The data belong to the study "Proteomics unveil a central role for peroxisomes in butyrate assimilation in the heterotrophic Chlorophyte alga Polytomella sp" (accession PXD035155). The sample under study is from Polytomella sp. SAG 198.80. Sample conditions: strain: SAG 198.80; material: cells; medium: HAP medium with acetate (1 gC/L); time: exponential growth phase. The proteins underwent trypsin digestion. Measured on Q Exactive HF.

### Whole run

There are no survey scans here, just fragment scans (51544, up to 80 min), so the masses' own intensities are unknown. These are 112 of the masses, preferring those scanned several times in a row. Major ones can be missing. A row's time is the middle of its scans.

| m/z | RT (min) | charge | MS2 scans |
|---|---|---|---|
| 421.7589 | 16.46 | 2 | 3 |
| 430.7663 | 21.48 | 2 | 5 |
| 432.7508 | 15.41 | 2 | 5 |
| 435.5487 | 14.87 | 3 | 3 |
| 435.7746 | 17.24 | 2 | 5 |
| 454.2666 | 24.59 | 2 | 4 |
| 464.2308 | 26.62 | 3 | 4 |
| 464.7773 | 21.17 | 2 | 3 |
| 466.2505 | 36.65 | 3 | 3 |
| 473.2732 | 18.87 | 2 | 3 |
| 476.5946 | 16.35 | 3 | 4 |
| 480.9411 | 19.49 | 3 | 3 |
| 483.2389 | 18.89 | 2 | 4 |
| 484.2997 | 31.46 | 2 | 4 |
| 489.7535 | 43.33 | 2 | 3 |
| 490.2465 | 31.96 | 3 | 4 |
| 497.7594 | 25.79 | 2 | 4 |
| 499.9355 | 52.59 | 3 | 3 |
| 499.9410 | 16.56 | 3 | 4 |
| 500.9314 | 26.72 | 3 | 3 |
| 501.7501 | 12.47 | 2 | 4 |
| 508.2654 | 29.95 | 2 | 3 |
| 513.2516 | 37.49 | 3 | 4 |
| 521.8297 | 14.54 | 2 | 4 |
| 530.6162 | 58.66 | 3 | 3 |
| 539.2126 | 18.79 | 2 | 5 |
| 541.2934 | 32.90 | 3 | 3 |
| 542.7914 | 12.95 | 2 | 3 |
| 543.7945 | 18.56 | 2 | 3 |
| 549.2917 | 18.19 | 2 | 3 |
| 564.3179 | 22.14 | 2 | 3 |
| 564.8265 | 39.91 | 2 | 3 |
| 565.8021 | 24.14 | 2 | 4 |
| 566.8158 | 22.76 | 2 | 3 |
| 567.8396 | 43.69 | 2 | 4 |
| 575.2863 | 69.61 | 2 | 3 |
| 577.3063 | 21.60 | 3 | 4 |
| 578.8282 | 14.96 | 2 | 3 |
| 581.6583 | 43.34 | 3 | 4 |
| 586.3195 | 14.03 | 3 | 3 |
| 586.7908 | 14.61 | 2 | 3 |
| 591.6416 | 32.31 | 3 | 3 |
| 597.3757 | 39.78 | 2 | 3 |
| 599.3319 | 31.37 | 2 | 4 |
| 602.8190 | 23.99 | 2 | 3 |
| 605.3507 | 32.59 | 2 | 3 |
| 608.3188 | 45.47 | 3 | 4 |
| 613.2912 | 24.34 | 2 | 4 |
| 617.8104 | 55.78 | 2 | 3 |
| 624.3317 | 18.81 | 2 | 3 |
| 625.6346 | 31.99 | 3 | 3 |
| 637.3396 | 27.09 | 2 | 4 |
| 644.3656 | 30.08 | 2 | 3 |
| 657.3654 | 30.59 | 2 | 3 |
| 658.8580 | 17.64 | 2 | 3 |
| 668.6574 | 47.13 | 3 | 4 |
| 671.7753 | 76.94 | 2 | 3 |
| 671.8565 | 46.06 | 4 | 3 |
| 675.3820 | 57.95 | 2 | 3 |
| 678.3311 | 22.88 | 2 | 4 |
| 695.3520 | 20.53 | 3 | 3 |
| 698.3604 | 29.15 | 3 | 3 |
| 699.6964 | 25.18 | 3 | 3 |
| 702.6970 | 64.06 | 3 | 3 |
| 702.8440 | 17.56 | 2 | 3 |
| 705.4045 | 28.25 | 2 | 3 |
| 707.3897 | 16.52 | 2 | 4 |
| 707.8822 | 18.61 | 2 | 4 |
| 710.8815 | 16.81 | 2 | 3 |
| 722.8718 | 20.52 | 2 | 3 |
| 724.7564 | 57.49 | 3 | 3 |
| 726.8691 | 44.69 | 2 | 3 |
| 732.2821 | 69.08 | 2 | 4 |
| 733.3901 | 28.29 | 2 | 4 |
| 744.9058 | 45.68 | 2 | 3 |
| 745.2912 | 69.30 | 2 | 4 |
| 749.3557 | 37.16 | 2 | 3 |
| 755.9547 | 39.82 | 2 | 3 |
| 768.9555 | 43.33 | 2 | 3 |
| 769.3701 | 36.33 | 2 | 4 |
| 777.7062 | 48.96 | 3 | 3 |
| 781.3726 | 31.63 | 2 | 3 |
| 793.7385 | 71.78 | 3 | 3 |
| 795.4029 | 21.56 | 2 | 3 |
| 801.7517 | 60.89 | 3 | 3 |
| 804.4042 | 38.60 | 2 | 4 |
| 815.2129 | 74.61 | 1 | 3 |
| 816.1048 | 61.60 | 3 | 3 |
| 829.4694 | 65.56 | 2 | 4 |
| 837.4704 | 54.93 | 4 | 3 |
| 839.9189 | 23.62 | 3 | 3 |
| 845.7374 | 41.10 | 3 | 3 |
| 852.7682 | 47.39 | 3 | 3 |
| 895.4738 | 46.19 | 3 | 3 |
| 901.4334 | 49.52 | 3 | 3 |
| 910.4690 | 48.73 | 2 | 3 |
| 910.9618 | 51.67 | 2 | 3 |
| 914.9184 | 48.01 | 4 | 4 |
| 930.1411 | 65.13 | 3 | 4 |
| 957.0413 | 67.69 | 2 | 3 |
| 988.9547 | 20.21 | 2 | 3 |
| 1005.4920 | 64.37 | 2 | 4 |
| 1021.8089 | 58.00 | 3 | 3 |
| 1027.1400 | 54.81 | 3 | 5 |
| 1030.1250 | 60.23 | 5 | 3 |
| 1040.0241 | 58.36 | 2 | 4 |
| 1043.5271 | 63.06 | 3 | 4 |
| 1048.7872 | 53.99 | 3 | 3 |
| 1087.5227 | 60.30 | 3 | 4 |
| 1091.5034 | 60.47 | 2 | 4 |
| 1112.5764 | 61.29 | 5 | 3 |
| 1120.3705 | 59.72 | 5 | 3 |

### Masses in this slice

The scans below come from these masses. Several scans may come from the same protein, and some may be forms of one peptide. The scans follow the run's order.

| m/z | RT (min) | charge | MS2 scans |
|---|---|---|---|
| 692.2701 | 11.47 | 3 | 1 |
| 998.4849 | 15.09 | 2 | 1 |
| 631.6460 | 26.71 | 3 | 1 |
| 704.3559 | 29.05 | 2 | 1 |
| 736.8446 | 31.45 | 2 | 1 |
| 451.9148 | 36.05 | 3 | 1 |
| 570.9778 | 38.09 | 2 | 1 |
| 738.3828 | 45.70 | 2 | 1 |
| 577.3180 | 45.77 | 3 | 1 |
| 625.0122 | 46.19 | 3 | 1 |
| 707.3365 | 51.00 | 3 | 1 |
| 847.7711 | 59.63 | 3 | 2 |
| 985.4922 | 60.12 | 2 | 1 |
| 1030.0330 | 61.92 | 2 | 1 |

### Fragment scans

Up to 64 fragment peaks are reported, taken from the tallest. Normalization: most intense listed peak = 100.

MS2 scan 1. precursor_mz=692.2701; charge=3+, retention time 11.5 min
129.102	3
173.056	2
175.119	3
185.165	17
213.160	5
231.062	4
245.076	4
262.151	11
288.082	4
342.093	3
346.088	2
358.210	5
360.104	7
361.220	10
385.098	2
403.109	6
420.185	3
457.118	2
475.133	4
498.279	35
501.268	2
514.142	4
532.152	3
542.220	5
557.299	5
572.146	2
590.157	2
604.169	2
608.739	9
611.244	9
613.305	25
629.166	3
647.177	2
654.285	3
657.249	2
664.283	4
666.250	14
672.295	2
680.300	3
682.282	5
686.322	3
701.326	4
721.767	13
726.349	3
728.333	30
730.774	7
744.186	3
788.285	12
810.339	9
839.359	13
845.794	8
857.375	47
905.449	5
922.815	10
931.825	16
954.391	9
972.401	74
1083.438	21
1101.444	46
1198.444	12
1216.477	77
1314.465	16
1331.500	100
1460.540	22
Possible sequences:
  VLGDDDEDDEDEDDHVSR [0.99]
From: Translation initiation factor eIF2B subunit gamma (PPAR00522_LOCUS20252, A0A7S0YP38, Polytomella parva)
Fragment assignments:
129.102	3	none
173.056	2	internal GD
175.119	3	y1
185.165	17	a2
213.160	5	b2
231.062	4	internal DD
245.076	4	internal DE
262.151	11	y2
288.082	4	internal GDD
342.093	3	internal DDE-H2O
346.088	2	internal DDD
358.210	5	none
360.104	7	internal DDE
361.220	10	y3
385.098	2	none
403.109	6	internal GDDD
420.185	3	y7-H2O 2+
457.118	2	none
475.133	4	internal DDDE
498.279	35	y4
501.268	2	none
514.142	4	none
532.152	3	none
542.220	5	y9-H2O 2+
557.299	5	none
572.146	2	none
590.157	2	none
604.169	2	none
608.739	9	y10 2+
611.244	9	none
613.305	25	y5
629.166	3	none
647.177	2	none
654.285	3	none
657.249	2	y11-H2O 2+
664.283	4	none
666.250	14	y11 2+
672.295	2	none
680.300	3	none
682.282	5	none
686.322	3	none
701.326	4	none
721.767	13	y12-H2O 2+
726.349	3	none
728.333	30	y6
730.774	7	y12 2+
744.186	3	none
788.285	12	y13 2+
810.339	9	none
839.359	13	y7-H2O
845.794	8	y14 2+
857.375	47	y7
905.449	5	none
922.815	10	y16-H2O 2+
931.825	16	y16 2+
954.391	9	y8-H2O
972.401	74	y8
1083.438	21	y9-H2O
1101.444	46	y9
1198.444	12	none
1216.477	77	y10
1314.465	16	y11-NH3
1331.500	100	y11
1460.540	22	y12

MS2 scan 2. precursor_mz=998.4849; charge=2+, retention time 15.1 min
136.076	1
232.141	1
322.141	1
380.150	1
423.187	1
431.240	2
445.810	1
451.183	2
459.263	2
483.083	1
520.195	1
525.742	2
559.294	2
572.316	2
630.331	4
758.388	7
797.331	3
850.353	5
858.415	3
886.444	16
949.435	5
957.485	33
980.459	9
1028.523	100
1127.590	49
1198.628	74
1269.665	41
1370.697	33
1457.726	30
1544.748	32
Possible sequences:
  TGYESSTAAVAAQQAQQAGR as its M+1 isotope [0.99]
From: J domain-containing protein (PPAR00522_LOCUS6039, A0A7S0UVL7, Polytomella parva)
Fragment assignments:
136.076	1	imm. Y
232.141	1	y2
322.141	1	b3
380.150	1	none
423.187	1	a4
431.240	2	y4
445.810	1	none
451.183	2	b4
459.263	2	none
483.083	1	none
520.195	1	none
525.742	2	none
559.294	2	y5
572.316	2	none
630.331	4	y6
758.388	7	y7
797.331	3	b8
850.353	5	b9-H2O
858.415	3	none
886.444	16	y8
949.435	5	b10-H2O
957.485	33	y9
980.459	9	none
1028.523	100	y10
1127.590	49	y11
1198.628	74	y12
1269.665	41	y13
1370.697	33	y14
1457.726	30	y15
1544.748	32	none

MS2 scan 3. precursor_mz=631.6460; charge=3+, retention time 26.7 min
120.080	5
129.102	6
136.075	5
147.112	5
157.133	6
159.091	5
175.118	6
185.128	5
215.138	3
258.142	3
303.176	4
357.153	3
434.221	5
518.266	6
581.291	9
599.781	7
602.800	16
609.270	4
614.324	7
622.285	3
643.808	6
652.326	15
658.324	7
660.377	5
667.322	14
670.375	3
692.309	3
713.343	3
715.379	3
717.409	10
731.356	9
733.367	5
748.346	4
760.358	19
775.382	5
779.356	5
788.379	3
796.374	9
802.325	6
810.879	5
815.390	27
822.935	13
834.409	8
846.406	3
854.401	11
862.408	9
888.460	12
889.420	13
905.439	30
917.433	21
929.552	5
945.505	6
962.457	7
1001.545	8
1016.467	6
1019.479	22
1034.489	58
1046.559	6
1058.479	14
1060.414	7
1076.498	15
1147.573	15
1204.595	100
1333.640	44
Possible sequences:
  IASTWEGIEAC[+57.0215]RELEK as its M+1 isotope [0.99]
From: Transaldolase (PPAR00522_LOCUS17425, A0A7S0VEH6, Polytomella parva)
Fragment assignments:
120.080	5	none
129.102	6	y1-H2O
136.075	5	none
147.112	5	y1
157.133	6	a2
159.091	5	imm. W
175.118	6	none
185.128	5	b2
215.138	3	none
258.142	3	y2-H2O
303.176	4	none
357.153	3	none
434.221	5	none
518.266	6	none
581.291	9	none
599.781	7	none
602.800	16	y10 2+
609.270	4	none
614.324	7	none
622.285	3	none
643.808	6	none
652.326	15	none
658.324	7	y11-H2O 2+
660.377	5	none
667.322	14	y11 2+
670.375	3	none
692.309	3	none
713.343	3	none
715.379	3	none
717.409	10	none
731.356	9	none
733.367	5	none
748.346	4	none
760.358	19	y12 2+
775.382	5	none
779.356	5	none
788.379	3	none
796.374	9	none
802.325	6	none
810.879	5	y13 2+
815.390	27	none
822.935	13	none
834.409	8	y6
846.406	3	none
854.401	11	y14 2+
862.408	9	none
888.460	12	none
889.420	13	none
905.439	30	y7
917.433	21	none
929.552	5	none
945.505	6	none
962.457	7	none
1001.545	8	none
1016.467	6	y8-H2O
1019.479	22	none
1034.489	58	y8
1046.559	6	none
1058.479	14	none
1060.414	7	none
1076.498	15	none
1147.573	15	y9
1204.595	100	y10
1333.640	44	y11

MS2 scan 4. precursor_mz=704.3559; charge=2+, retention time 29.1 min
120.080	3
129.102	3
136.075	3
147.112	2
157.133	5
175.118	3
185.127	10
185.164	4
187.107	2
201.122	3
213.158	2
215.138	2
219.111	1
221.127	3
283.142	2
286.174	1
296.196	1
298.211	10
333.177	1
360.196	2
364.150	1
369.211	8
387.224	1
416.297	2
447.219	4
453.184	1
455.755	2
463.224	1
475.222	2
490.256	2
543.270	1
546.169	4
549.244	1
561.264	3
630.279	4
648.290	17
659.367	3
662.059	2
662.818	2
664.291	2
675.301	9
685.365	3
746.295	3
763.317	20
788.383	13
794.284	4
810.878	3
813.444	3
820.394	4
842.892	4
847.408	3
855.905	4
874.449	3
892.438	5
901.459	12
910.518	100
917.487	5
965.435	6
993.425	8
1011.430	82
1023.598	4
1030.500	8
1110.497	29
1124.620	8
Possible sequences:
  ALLVTFDSNNDAK [0.99]
From: t-SNARE coiled-coil homology domain-containing protein (PPAR00522_LOCUS14422, A0A7S0V3Z0, Polytomella parva)
Fragment assignments:
120.080	3	imm. F
129.102	3	y1-H2O
136.075	3	none
147.112	2	y1
157.133	5	a2
175.118	3	none
185.127	10	b2
185.164	4	internal LV-CO
187.107	2	none
201.122	3	y2-NH3
213.158	2	internal LV
215.138	2	none
219.111	1	none
221.127	3	none
283.142	2	none
286.174	1	none
296.196	1	none
298.211	10	b3
333.177	1	y3
360.196	2	none
364.150	1	internal TFD
369.211	8	none
387.224	1	none
416.297	2	none
447.219	4	y4
453.184	1	none
455.755	2	none
463.224	1	none
475.222	2	none
490.256	2	none
543.270	1	none
546.169	4	none
549.244	1	none
561.264	3	y5
630.279	4	y6-H2O
648.290	17	y6
659.367	3	none
662.059	2	none
662.818	2	none
664.291	2	none
675.301	9	none
685.365	3	none
746.295	3	y7-NH3
763.317	20	y7
788.383	13	none
794.284	4	none
810.878	3	none
813.444	3	none
820.394	4	none
842.892	4	none
847.408	3	none
855.905	4	none
874.449	3	none
892.438	5	none
901.459	12	none
910.518	100	none
917.487	5	none
965.435	6	none
993.425	8	y9-H2O
1011.430	82	y9
1023.598	4	none
1030.500	8	none
1110.497	29	y10
1124.620	8	none

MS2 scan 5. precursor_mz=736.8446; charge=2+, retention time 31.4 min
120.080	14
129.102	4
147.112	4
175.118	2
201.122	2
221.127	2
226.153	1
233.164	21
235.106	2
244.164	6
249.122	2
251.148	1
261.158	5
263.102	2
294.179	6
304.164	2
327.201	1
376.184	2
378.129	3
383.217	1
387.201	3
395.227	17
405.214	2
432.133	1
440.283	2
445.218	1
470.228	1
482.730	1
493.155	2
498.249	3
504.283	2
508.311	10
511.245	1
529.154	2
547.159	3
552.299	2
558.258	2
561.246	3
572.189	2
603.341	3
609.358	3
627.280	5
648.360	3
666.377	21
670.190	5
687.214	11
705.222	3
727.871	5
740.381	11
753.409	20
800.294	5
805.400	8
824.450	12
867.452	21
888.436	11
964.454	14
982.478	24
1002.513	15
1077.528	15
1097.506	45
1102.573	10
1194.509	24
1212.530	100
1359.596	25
Possible sequences:
  LFDDDNSGTITFK [0.99]
From: Caltractin (PPAR00522_LOCUS1276, A0A6U0TH50, Polytomella parva)
Fragment assignments:
120.080	14	imm. F
129.102	4	y1-H2O
147.112	4	y1
175.118	2	none
201.122	2	none
221.127	2	internal TF-CO
226.153	1	none
233.164	21	a2
235.106	2	internal FD-CO
244.164	6	none
249.122	2	internal TF
251.148	1	none
261.158	5	b2
263.102	2	internal FD
294.179	6	y2
304.164	2	none
327.201	1	none
376.184	2	b3
378.129	3	internal FDD
383.217	1	none
387.201	3	none
395.227	17	y3
405.214	2	none
432.133	1	internal DDNS
440.283	2	none
445.218	1	none
470.228	1	none
482.730	1	none
493.155	2	internal FDDD
498.249	3	none
504.283	2	none
508.311	10	y4
511.245	1	none
529.154	2	none
547.159	3	none
552.299	2	none
558.258	2	none
561.246	3	none
572.189	2	none
603.341	3	none
609.358	3	y5
627.280	5	none
648.360	3	none
666.377	21	y6
670.190	5	none
687.214	11	none
705.222	3	none
727.871	5	none
740.381	11	none
753.409	20	y7
800.294	5	none
805.400	8	none
824.450	12	none
867.452	21	y8
888.436	11	none
964.454	14	none
982.478	24	y9
1002.513	15	none
1077.528	15	none
1097.506	45	y10
1102.573	10	none
1194.509	24	none
1212.530	100	y11
1359.596	25	y12

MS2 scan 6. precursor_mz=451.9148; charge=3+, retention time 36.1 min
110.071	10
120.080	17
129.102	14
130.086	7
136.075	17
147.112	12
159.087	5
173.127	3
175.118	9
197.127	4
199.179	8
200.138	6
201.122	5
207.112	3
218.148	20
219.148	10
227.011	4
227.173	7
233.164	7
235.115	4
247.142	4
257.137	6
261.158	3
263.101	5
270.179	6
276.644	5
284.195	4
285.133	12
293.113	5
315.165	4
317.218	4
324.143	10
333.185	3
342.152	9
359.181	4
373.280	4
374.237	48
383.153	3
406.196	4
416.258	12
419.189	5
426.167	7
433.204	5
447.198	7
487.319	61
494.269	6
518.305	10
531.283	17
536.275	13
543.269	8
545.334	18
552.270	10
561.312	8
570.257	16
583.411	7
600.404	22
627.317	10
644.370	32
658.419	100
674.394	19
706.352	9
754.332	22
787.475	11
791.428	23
Possible sequences:
  AKDFYEILGVAK [0.99]
From: J domain-containing protein (PPAR00522_LOCUS6039, A0A7S0UVL7, Polytomella parva)
Fragment assignments:
110.071	10	none
120.080	17	imm. F
129.102	14	y1-H2O
130.086	7	y1-NH3
136.075	17	imm. Y
147.112	12	y1
159.087	5	none
173.127	3	none
175.118	9	none
197.127	4	none
199.179	8	none
200.138	6	b2
201.122	5	y2-NH3
207.112	3	none
218.148	20	y2
219.148	10	none
227.011	4	none
227.173	7	none
233.164	7	none
235.115	4	none
247.142	4	none
257.137	6	none
261.158	3	none
263.101	5	none
270.179	6	internal LGV
276.644	5	none
284.195	4	internal ILG
285.133	12	none
293.113	5	none
315.165	4	b3
317.218	4	y3
324.143	10	none
333.185	3	none
342.152	9	none
359.181	4	none
373.280	4	none
374.237	48	y4
383.153	3	none
406.196	4	internal YEI
416.258	12	none
419.189	5	none
426.167	7	internal DFY
433.204	5	none
447.198	7	none
487.319	61	y5
494.269	6	none
518.305	10	none
531.283	17	none
536.275	13	none
543.269	8	none
545.334	18	none
552.270	10	none
561.312	8	none
570.257	16	none
583.411	7	none
600.404	22	y6
627.317	10	none
644.370	32	none
658.419	100	none
674.394	19	none
706.352	9	none
754.332	22	b6
787.475	11	none
791.428	23	none

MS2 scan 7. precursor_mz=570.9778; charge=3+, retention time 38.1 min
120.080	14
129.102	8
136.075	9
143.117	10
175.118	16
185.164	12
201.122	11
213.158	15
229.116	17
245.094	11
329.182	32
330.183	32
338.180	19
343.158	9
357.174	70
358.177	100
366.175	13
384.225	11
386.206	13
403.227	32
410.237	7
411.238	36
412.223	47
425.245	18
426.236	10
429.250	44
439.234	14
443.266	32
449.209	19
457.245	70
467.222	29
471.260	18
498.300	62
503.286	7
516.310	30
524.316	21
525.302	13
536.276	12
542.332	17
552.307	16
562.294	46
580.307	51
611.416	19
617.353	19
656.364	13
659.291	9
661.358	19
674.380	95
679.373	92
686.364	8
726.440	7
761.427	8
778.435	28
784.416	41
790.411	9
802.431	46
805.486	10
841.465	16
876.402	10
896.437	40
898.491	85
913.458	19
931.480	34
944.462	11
Possible sequences:
  DLHTLVVEQGTILDR as its M+2 isotope [0.99]
From: t-SNARE coiled-coil homology domain-containing protein (PPAR00522_LOCUS14422, A0A7S0V3Z0, Polytomella parva)
Fragment assignments:
120.080	14	none
129.102	8	none
136.075	9	none
143.117	10	none
175.118	16	y1
185.164	12	internal LV-CO
201.122	11	a2
213.158	15	internal LV
229.116	17	b2
245.094	11	none
329.182	32	y6-NH3 2+
330.183	32	none
338.180	19	a3
343.158	9	none
357.174	70	internal VEQ
358.177	100	none
366.175	13	b3
384.225	11	none
386.206	13	none
403.227	32	y3
410.237	7	none
411.238	36	none
412.223	47	none
425.245	18	none
426.236	10	none
429.250	44	none
439.234	14	none
443.266	32	none
449.209	19	b4-H2O
457.245	70	none
467.222	29	b4
471.260	18	none
498.300	62	y4-H2O
503.286	7	none
516.310	30	y4
524.316	21	none
525.302	13	none
536.276	12	none
542.332	17	none
552.307	16	a5
562.294	46	b5-H2O
580.307	51	b5
611.416	19	none
617.353	19	y5
656.364	13	y6-H2O
659.291	9	none
661.358	19	b6-H2O
674.380	95	y6
679.373	92	b6
686.364	8	none
726.440	7	none
761.427	8	none
778.435	28	b7
784.416	41	none
790.411	9	none
802.431	46	y7
805.486	10	none
841.465	16	none
876.402	10	none
896.437	40	none
898.491	85	none
913.458	19	y8-H2O
931.480	34	y8
944.462	11	none

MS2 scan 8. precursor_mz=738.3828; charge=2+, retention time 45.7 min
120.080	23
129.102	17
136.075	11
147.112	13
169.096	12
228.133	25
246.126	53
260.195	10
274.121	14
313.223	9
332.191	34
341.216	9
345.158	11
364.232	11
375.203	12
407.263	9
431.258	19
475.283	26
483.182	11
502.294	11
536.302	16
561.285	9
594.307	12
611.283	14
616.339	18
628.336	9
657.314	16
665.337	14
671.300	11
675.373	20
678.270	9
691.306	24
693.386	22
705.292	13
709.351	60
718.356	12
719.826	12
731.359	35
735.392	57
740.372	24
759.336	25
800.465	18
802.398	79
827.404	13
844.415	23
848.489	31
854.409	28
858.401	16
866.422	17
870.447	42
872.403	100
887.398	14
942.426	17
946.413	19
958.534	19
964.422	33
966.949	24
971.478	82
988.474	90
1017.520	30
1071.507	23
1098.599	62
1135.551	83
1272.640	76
Possible sequences:
  GGLIFWADNAVGAGK [0.99]
From: 3-hydroxyacyl-CoA dehydrogenase (PPAR00522_LOCUS4198, A0A7S0UTE4, Polytomella parva)
Fragment assignments:
120.080	23	imm. F
129.102	17	y1-H2O
136.075	11	none
147.112	13	y1
169.096	12	none
228.133	25	b3
246.126	53	none
260.195	10	none
274.121	14	none
313.223	9	a4
332.191	34	y4
341.216	9	b4
345.158	11	none
364.232	11	none
375.203	12	none
407.263	9	none
431.258	19	y5
475.283	26	none
483.182	11	none
502.294	11	y6
536.302	16	none
561.285	9	none
594.307	12	none
611.283	14	none
616.339	18	y7
628.336	9	none
657.314	16	none
665.337	14	none
671.300	11	none
675.373	20	none
678.270	9	none
691.306	24	none
693.386	22	none
705.292	13	none
709.351	60	none
718.356	12	none
719.826	12	none
731.359	35	y8
735.392	57	none
740.372	24	none
759.336	25	none
800.465	18	none
802.398	79	y9
827.404	13	none
844.415	23	none
848.489	31	none
854.409	28	none
858.401	16	none
866.422	17	none
870.447	42	none
872.403	100	none
887.398	14	none
942.426	17	none
946.413	19	none
958.534	19	none
964.422	33	none
966.949	24	none
971.478	82	none
988.474	90	y10
1017.520	30	none
1071.507	23	none
1098.599	62	none
1135.551	83	y11
1272.640	76	b13

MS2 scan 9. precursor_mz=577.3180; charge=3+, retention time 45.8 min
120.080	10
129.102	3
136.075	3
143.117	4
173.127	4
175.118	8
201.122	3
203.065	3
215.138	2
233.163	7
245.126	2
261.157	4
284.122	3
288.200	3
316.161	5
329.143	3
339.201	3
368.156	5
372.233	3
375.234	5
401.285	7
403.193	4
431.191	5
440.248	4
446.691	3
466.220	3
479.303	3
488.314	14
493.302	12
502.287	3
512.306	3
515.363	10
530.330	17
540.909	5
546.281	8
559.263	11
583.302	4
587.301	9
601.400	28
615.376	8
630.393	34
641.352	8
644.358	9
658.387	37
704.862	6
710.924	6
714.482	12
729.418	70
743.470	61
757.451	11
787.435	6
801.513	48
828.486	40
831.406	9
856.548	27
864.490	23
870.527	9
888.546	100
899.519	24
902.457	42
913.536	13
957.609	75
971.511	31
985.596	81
Possible sequences:
  TDKLEPFAVAQEIIR [0.99]
From: 3-hydroxyacyl-CoA dehydrogenase (PPAR00522_LOCUS4198, A0A7S0UTE4, Polytomella parva)
Fragment assignments:
120.080	10	imm. F
129.102	3	none
136.075	3	none
143.117	4	none
173.127	4	none
175.118	8	y1
201.122	3	none
203.065	3	none
215.138	2	none
233.163	7	none
245.126	2	none
261.157	4	none
284.122	3	none
288.200	3	y2
316.161	5	internal PFA
329.143	3	internal AQE
339.201	3	none
368.156	5	none
372.233	3	none
375.234	5	none
401.285	7	y3
403.193	4	none
431.191	5	none
440.248	4	b4-H2O
446.691	3	none
466.220	3	none
479.303	3	none
488.314	14	none
493.302	12	none
502.287	3	none
512.306	3	y4-H2O
515.363	10	none
530.330	17	y4
540.909	5	none
546.281	8	none
559.263	11	none
583.302	4	none
587.301	9	b5
601.400	28	none
615.376	8	none
630.393	34	none
641.352	8	y5-NH3
644.358	9	none
658.387	37	y5
704.862	6	none
710.924	6	none
714.482	12	none
729.418	70	y6
743.470	61	none
757.451	11	y13 2+
787.435	6	none
801.513	48	none
828.486	40	y7
831.406	9	b7
856.548	27	none
864.490	23	none
870.527	9	none
888.546	100	none
899.519	24	y8
902.457	42	b8
913.536	13	none
957.609	75	none
971.511	31	none
985.596	81	none

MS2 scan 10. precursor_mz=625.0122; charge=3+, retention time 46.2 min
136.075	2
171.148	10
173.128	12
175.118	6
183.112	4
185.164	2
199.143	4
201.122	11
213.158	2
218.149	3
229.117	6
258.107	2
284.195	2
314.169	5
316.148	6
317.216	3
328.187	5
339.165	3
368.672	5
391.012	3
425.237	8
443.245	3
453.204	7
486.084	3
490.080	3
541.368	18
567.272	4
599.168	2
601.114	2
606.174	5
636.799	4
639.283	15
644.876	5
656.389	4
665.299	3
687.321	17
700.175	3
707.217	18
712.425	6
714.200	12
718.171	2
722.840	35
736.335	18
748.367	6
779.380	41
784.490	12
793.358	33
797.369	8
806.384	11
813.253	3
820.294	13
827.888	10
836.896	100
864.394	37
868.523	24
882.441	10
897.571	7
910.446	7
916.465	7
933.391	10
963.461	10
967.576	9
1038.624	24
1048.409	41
Possible sequences:
  EVQEVIDYLKDPALLK [0.90]
From: AAA+ ATPase domain-containing protein (PPAR00522_LOCUS18300, A0A7S0VCJ1, Polytomella parva)
Fragment assignments:
136.075	2	imm. Y
171.148	10	none
173.128	12	none
175.118	6	none
183.112	4	none
185.164	2	none
199.143	4	none
201.122	11	a2
213.158	2	none
218.149	3	none
229.117	6	b2
258.107	2	none
284.195	2	none
314.169	5	none
316.148	6	none
317.216	3	none
328.187	5	none
339.165	3	b3-H2O
368.672	5	none
391.012	3	none
425.237	8	none
443.245	3	none
453.204	7	none
486.084	3	none
490.080	3	none
541.368	18	y5
567.272	4	b5-H2O
599.168	2	none
601.114	2	none
606.174	5	none
636.799	4	none
639.283	15	none
644.876	5	y11 2+
656.389	4	y6
665.299	3	none
687.321	17	none
700.175	3	none
707.217	18	none
712.425	6	none
714.200	12	none
718.171	2	none
722.840	35	none
736.335	18	none
748.367	6	none
779.380	41	none
784.490	12	y7
793.358	33	none
797.369	8	none
806.384	11	none
813.253	3	none
820.294	13	none
827.888	10	none
836.896	100	none
864.394	37	none
868.523	24	none
882.441	10	none
897.571	7	y8
910.446	7	none
916.465	7	none
933.391	10	none
963.461	10	none
967.576	9	none
1038.624	24	none
1048.409	41	none

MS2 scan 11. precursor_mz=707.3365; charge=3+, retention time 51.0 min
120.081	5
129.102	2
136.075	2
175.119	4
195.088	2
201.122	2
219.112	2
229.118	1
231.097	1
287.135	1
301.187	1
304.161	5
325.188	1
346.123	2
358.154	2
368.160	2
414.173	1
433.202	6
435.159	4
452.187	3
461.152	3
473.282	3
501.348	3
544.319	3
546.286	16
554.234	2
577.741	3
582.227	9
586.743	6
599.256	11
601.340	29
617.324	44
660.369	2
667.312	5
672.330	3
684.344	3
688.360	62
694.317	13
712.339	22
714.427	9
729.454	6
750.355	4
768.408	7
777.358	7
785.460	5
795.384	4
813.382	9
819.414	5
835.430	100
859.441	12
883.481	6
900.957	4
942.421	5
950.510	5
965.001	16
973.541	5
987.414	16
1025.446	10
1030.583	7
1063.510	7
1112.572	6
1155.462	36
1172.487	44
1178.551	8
Possible sequences:
  QGHEFITEDDIFAALEER [0.99]
From: AAA+ ATPase domain-containing protein (PPAR00522_LOCUS18300, A0A7S0VCJ1, Polytomella parva)
Fragment assignments:
120.081	5	imm. F
129.102	2	none
136.075	2	none
175.119	4	y1
195.088	2	internal GH
201.122	2	internal DI-CO
219.112	2	internal FA
229.118	1	internal DI
231.097	1	internal TE
287.135	1	y2-NH3
301.187	1	none
304.161	5	y2
325.188	1	none
346.123	2	internal TED
358.154	2	none
368.160	2	none
414.173	1	internal HEF
433.202	6	y3
435.159	4	b4-NH3
452.187	3	b4
461.152	3	internal TEDD
473.282	3	none
501.348	3	none
544.319	3	none
546.286	16	y4
554.234	2	none
577.741	3	b10-H2O 2+
582.227	9	b5-NH3
586.743	6	b10 2+
599.256	11	b5
601.340	29	none
617.324	44	y5
660.369	2	none
667.312	5	none
672.330	3	none
684.344	3	a6
688.360	62	y6
694.317	13	none
712.339	22	b6
714.427	9	none
729.454	6	none
750.355	4	none
768.408	7	none
777.358	7	none
785.460	5	none
795.384	4	b7-H2O
813.382	9	b7
819.414	5	none
835.430	100	y7
859.441	12	none
883.481	6	none
900.957	4	none
942.421	5	b8
950.510	5	none
965.001	16	none
973.541	5	none
987.414	16	none
1025.446	10	none
1030.583	7	none
1063.510	7	none
1112.572	6	none
1155.462	36	b10-NH3
1172.487	44	b10
1178.551	8	none

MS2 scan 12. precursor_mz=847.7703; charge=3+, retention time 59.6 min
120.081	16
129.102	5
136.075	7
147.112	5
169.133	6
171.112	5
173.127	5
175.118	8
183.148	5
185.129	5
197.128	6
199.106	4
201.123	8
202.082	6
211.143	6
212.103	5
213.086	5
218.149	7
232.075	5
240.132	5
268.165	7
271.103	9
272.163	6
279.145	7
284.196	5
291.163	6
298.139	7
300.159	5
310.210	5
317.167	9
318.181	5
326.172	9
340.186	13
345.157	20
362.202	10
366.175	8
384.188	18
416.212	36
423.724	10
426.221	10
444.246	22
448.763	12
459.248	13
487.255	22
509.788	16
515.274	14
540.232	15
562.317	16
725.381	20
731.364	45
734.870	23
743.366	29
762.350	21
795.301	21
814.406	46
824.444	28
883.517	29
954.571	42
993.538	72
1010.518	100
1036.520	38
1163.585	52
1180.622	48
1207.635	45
Possible sequences:
  EGLLAPLEFFPTTDPVANNAPEAK [0.90]
From: AAA+ ATPase domain-containing protein (PPAR00522_LOCUS18300, A0A7S0VCJ1, Polytomella parva)
Fragment assignments:
120.081	16	imm. F
129.102	5	y1-H2O
136.075	7	none
147.112	5	y1
169.133	6	none
171.112	5	none
173.127	5	none
175.118	8	none
183.148	5	none
185.129	5	none
197.128	6	none
199.106	4	none
201.123	8	y2-NH3
202.082	6	none
211.143	6	none
212.103	5	none
213.086	5	none
218.149	7	y2
232.075	5	none
240.132	5	none
268.165	7	internal PVA
271.103	9	none
272.163	6	a3
279.145	7	none
284.196	5	internal GLL
291.163	6	none
298.139	7	internal APE
300.159	5	b3
310.210	5	none
317.167	9	none
318.181	5	none
326.172	9	none
340.186	13	internal PLE
345.157	20	none
362.202	10	none
366.175	8	none
384.188	18	none
416.212	36	none
423.724	10	none
426.221	10	none
444.246	22	y4
448.763	12	none
459.248	13	none
487.255	22	internal PLEF
509.788	16	none
515.274	14	y5
540.232	15	none
562.317	16	none
725.381	20	none
731.364	45	none
734.870	23	none
743.366	29	y7
762.350	21	none
795.301	21	none
814.406	46	y8
824.444	28	none
883.517	29	none
954.571	42	none
993.538	72	none
1010.518	100	y10
1036.520	38	none
1163.585	52	none
1180.622	48	none
1207.635	45	none

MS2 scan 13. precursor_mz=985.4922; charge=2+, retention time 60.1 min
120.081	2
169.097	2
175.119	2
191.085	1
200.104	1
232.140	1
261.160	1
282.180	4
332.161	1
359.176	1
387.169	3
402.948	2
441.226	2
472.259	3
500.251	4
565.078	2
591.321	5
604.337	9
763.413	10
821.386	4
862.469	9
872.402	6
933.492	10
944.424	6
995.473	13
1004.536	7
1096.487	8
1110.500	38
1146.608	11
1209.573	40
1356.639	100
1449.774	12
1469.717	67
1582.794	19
Possible sequences:
  M[+15.9949]APAILFVDEFDSLGATR as its M+1 isotope [0.85]
From: AAA+ ATPase domain-containing protein (PPAR00522_LOCUS18300, A0A7S0VCJ1, Polytomella parva)
Fragment assignments:
120.081	2	imm. F
169.097	2	internal AP
175.119	2	y1
191.085	1	a2
200.104	1	none
232.140	1	none
261.160	1	internal LF
282.180	4	internal PAI
332.161	1	none
359.176	1	a4
387.169	3	b4
402.948	2	none
441.226	2	none
472.259	3	a5
500.251	4	b5
565.078	2	none
591.321	5	none
604.337	9	y6
763.413	10	none
821.386	4	none
862.469	9	none
872.402	6	none
933.492	10	none
944.424	6	none
995.473	13	y9
1004.536	7	none
1096.487	8	none
1110.500	38	y10
1146.608	11	none
1209.573	40	y11
1356.639	100	y12
1449.774	12	none
1469.717	67	y13
1582.794	19	y14

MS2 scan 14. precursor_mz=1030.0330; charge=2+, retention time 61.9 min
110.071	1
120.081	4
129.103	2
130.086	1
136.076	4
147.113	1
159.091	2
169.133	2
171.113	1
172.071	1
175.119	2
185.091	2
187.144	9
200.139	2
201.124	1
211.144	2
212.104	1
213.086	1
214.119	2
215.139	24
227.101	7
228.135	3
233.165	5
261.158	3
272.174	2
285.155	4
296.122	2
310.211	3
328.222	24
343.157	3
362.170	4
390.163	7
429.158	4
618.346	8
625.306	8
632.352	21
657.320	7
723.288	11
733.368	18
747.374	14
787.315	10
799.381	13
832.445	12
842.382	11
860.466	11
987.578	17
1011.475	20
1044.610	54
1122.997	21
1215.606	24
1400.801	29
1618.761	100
Possible sequences:
  TILLPEYSYFVDEALASK [0.90]
From: Transaldolase (PPAR00522_LOCUS17425, A0A7S0VEH6, Polytomella parva)
Fragment assignments:
110.071	1	none
120.081	4	imm. F
129.103	2	y1-H2O
130.086	1	y1-NH3
136.076	4	imm. Y
147.113	1	y1
159.091	2	none
169.133	2	none
171.113	1	none
172.071	1	none
175.119	2	none
185.091	2	none
187.144	9	a2
200.139	2	none
201.124	1	none
211.144	2	none
212.104	1	none
213.086	1	none
214.119	2	none
215.139	24	b2
227.101	7	none
228.135	3	none
233.165	5	none
261.158	3	none
272.174	2	none
285.155	4	none
296.122	2	none
310.211	3	b3-H2O
328.222	24	b3
343.157	3	none
362.170	4	internal FVD
390.163	7	internal PEY
429.158	4	none
618.346	8	y6
625.306	8	none
632.352	21	none
657.320	7	none
723.288	11	none
733.368	18	y7
747.374	14	none
787.315	10	none
799.381	13	none
832.445	12	y8
842.382	11	none
860.466	11	none
987.578	17	none
1011.475	20	none
1044.610	54	none
1122.997	21	none
1215.606	24	none
1400.801	29	none
1618.761	100	y14

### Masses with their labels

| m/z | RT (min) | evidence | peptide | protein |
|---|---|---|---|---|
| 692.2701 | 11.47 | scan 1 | VLGDDDEDDEDEDDHVSR | Translation initiation factor eIF2B subunit gamma (A0A7S0YP38) |
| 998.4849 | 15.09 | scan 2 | TGYESSTAAVAAQQAQQAGR as its M+1 isotope | J domain-containing protein (A0A7S0UVL7) |
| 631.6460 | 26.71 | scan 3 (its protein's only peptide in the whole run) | IASTWEGIEAC[+57.0215]RELEK as its M+1 isotope | Transaldolase (A0A7S0VEH6) (rests on one peptide) |
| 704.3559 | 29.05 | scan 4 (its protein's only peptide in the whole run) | ALLVTFDSNNDAK | t-SNARE coiled-coil homology domain-containing protein (A0A7S0V3Z0) (rests on one peptide) |
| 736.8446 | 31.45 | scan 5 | LFDDDNSGTITFK | Caltractin (A0A6U0TH50) |
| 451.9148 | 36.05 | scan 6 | AKDFYEILGVAK | J domain-containing protein (A0A7S0UVL7) |
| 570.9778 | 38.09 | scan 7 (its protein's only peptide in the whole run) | DLHTLVVEQGTILDR as its M+2 isotope | t-SNARE coiled-coil homology domain-containing protein (A0A7S0V3Z0) (rests on one peptide) |
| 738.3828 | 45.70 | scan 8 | GGLIFWADNAVGAGK | 3-hydroxyacyl-CoA dehydrogenase (A0A7S0UTE4) |
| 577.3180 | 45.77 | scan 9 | TDKLEPFAVAQEIIR | 3-hydroxyacyl-CoA dehydrogenase (A0A7S0UTE4) |
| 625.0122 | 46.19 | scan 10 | EVQEVIDYLKDPALLK | AAA+ ATPase domain-containing protein (A0A7S0VCJ1) |
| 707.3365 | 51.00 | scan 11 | QGHEFITEDDIFAALEER | AAA+ ATPase domain-containing protein (A0A7S0VCJ1) |
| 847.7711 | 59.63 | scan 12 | EGLLAPLEFFPTTDPVANNAPEAK | AAA+ ATPase domain-containing protein (A0A7S0VCJ1) |
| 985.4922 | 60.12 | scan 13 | M[+15.9949]APAILFVDEFDSLGATR as its M+1 isotope | AAA+ ATPase domain-containing protein (A0A7S0VCJ1) |
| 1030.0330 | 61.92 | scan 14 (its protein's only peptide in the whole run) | TILLPEYSYFVDEALASK | Transaldolase (A0A7S0VEH6) (rests on one peptide) |

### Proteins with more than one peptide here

- Scans 2 and 6: 2 peptides of J domain-containing protein (PPAR00522_LOCUS6039, A0A7S0UVL7, Polytomella parva). These scans cover residues 120-131 and 185-204 of its 393 residues.
- Scans 3 and 14: 2 peptides of Transaldolase (PPAR00522_LOCUS17425, A0A7S0VEH6, Polytomella parva). These scans cover residues 44-61 and 139-154 of its 328 residues.
- Scans 4 and 7: 2 peptides of t-SNARE coiled-coil homology domain-containing protein (PPAR00522_LOCUS14422, A0A7S0V3Z0, Polytomella parva). These scans cover residues 90-102 and 232-246 of its 300 residues.
- Scans 8 and 9: 2 peptides of 3-hydroxyacyl-CoA dehydrogenase (PPAR00522_LOCUS4198, A0A7S0UTE4, Polytomella parva). These scans cover residues 211-225 and 677-691 of its 747 residues.
- Scans 10, 11, 12 and 13: 4 peptides of AAA+ ATPase domain-containing protein (PPAR00522_LOCUS18300, A0A7S0VCJ1, Polytomella parva). These scans cover residues 300-323, 600-615, 680-697 and 811-828 of its 916 residues.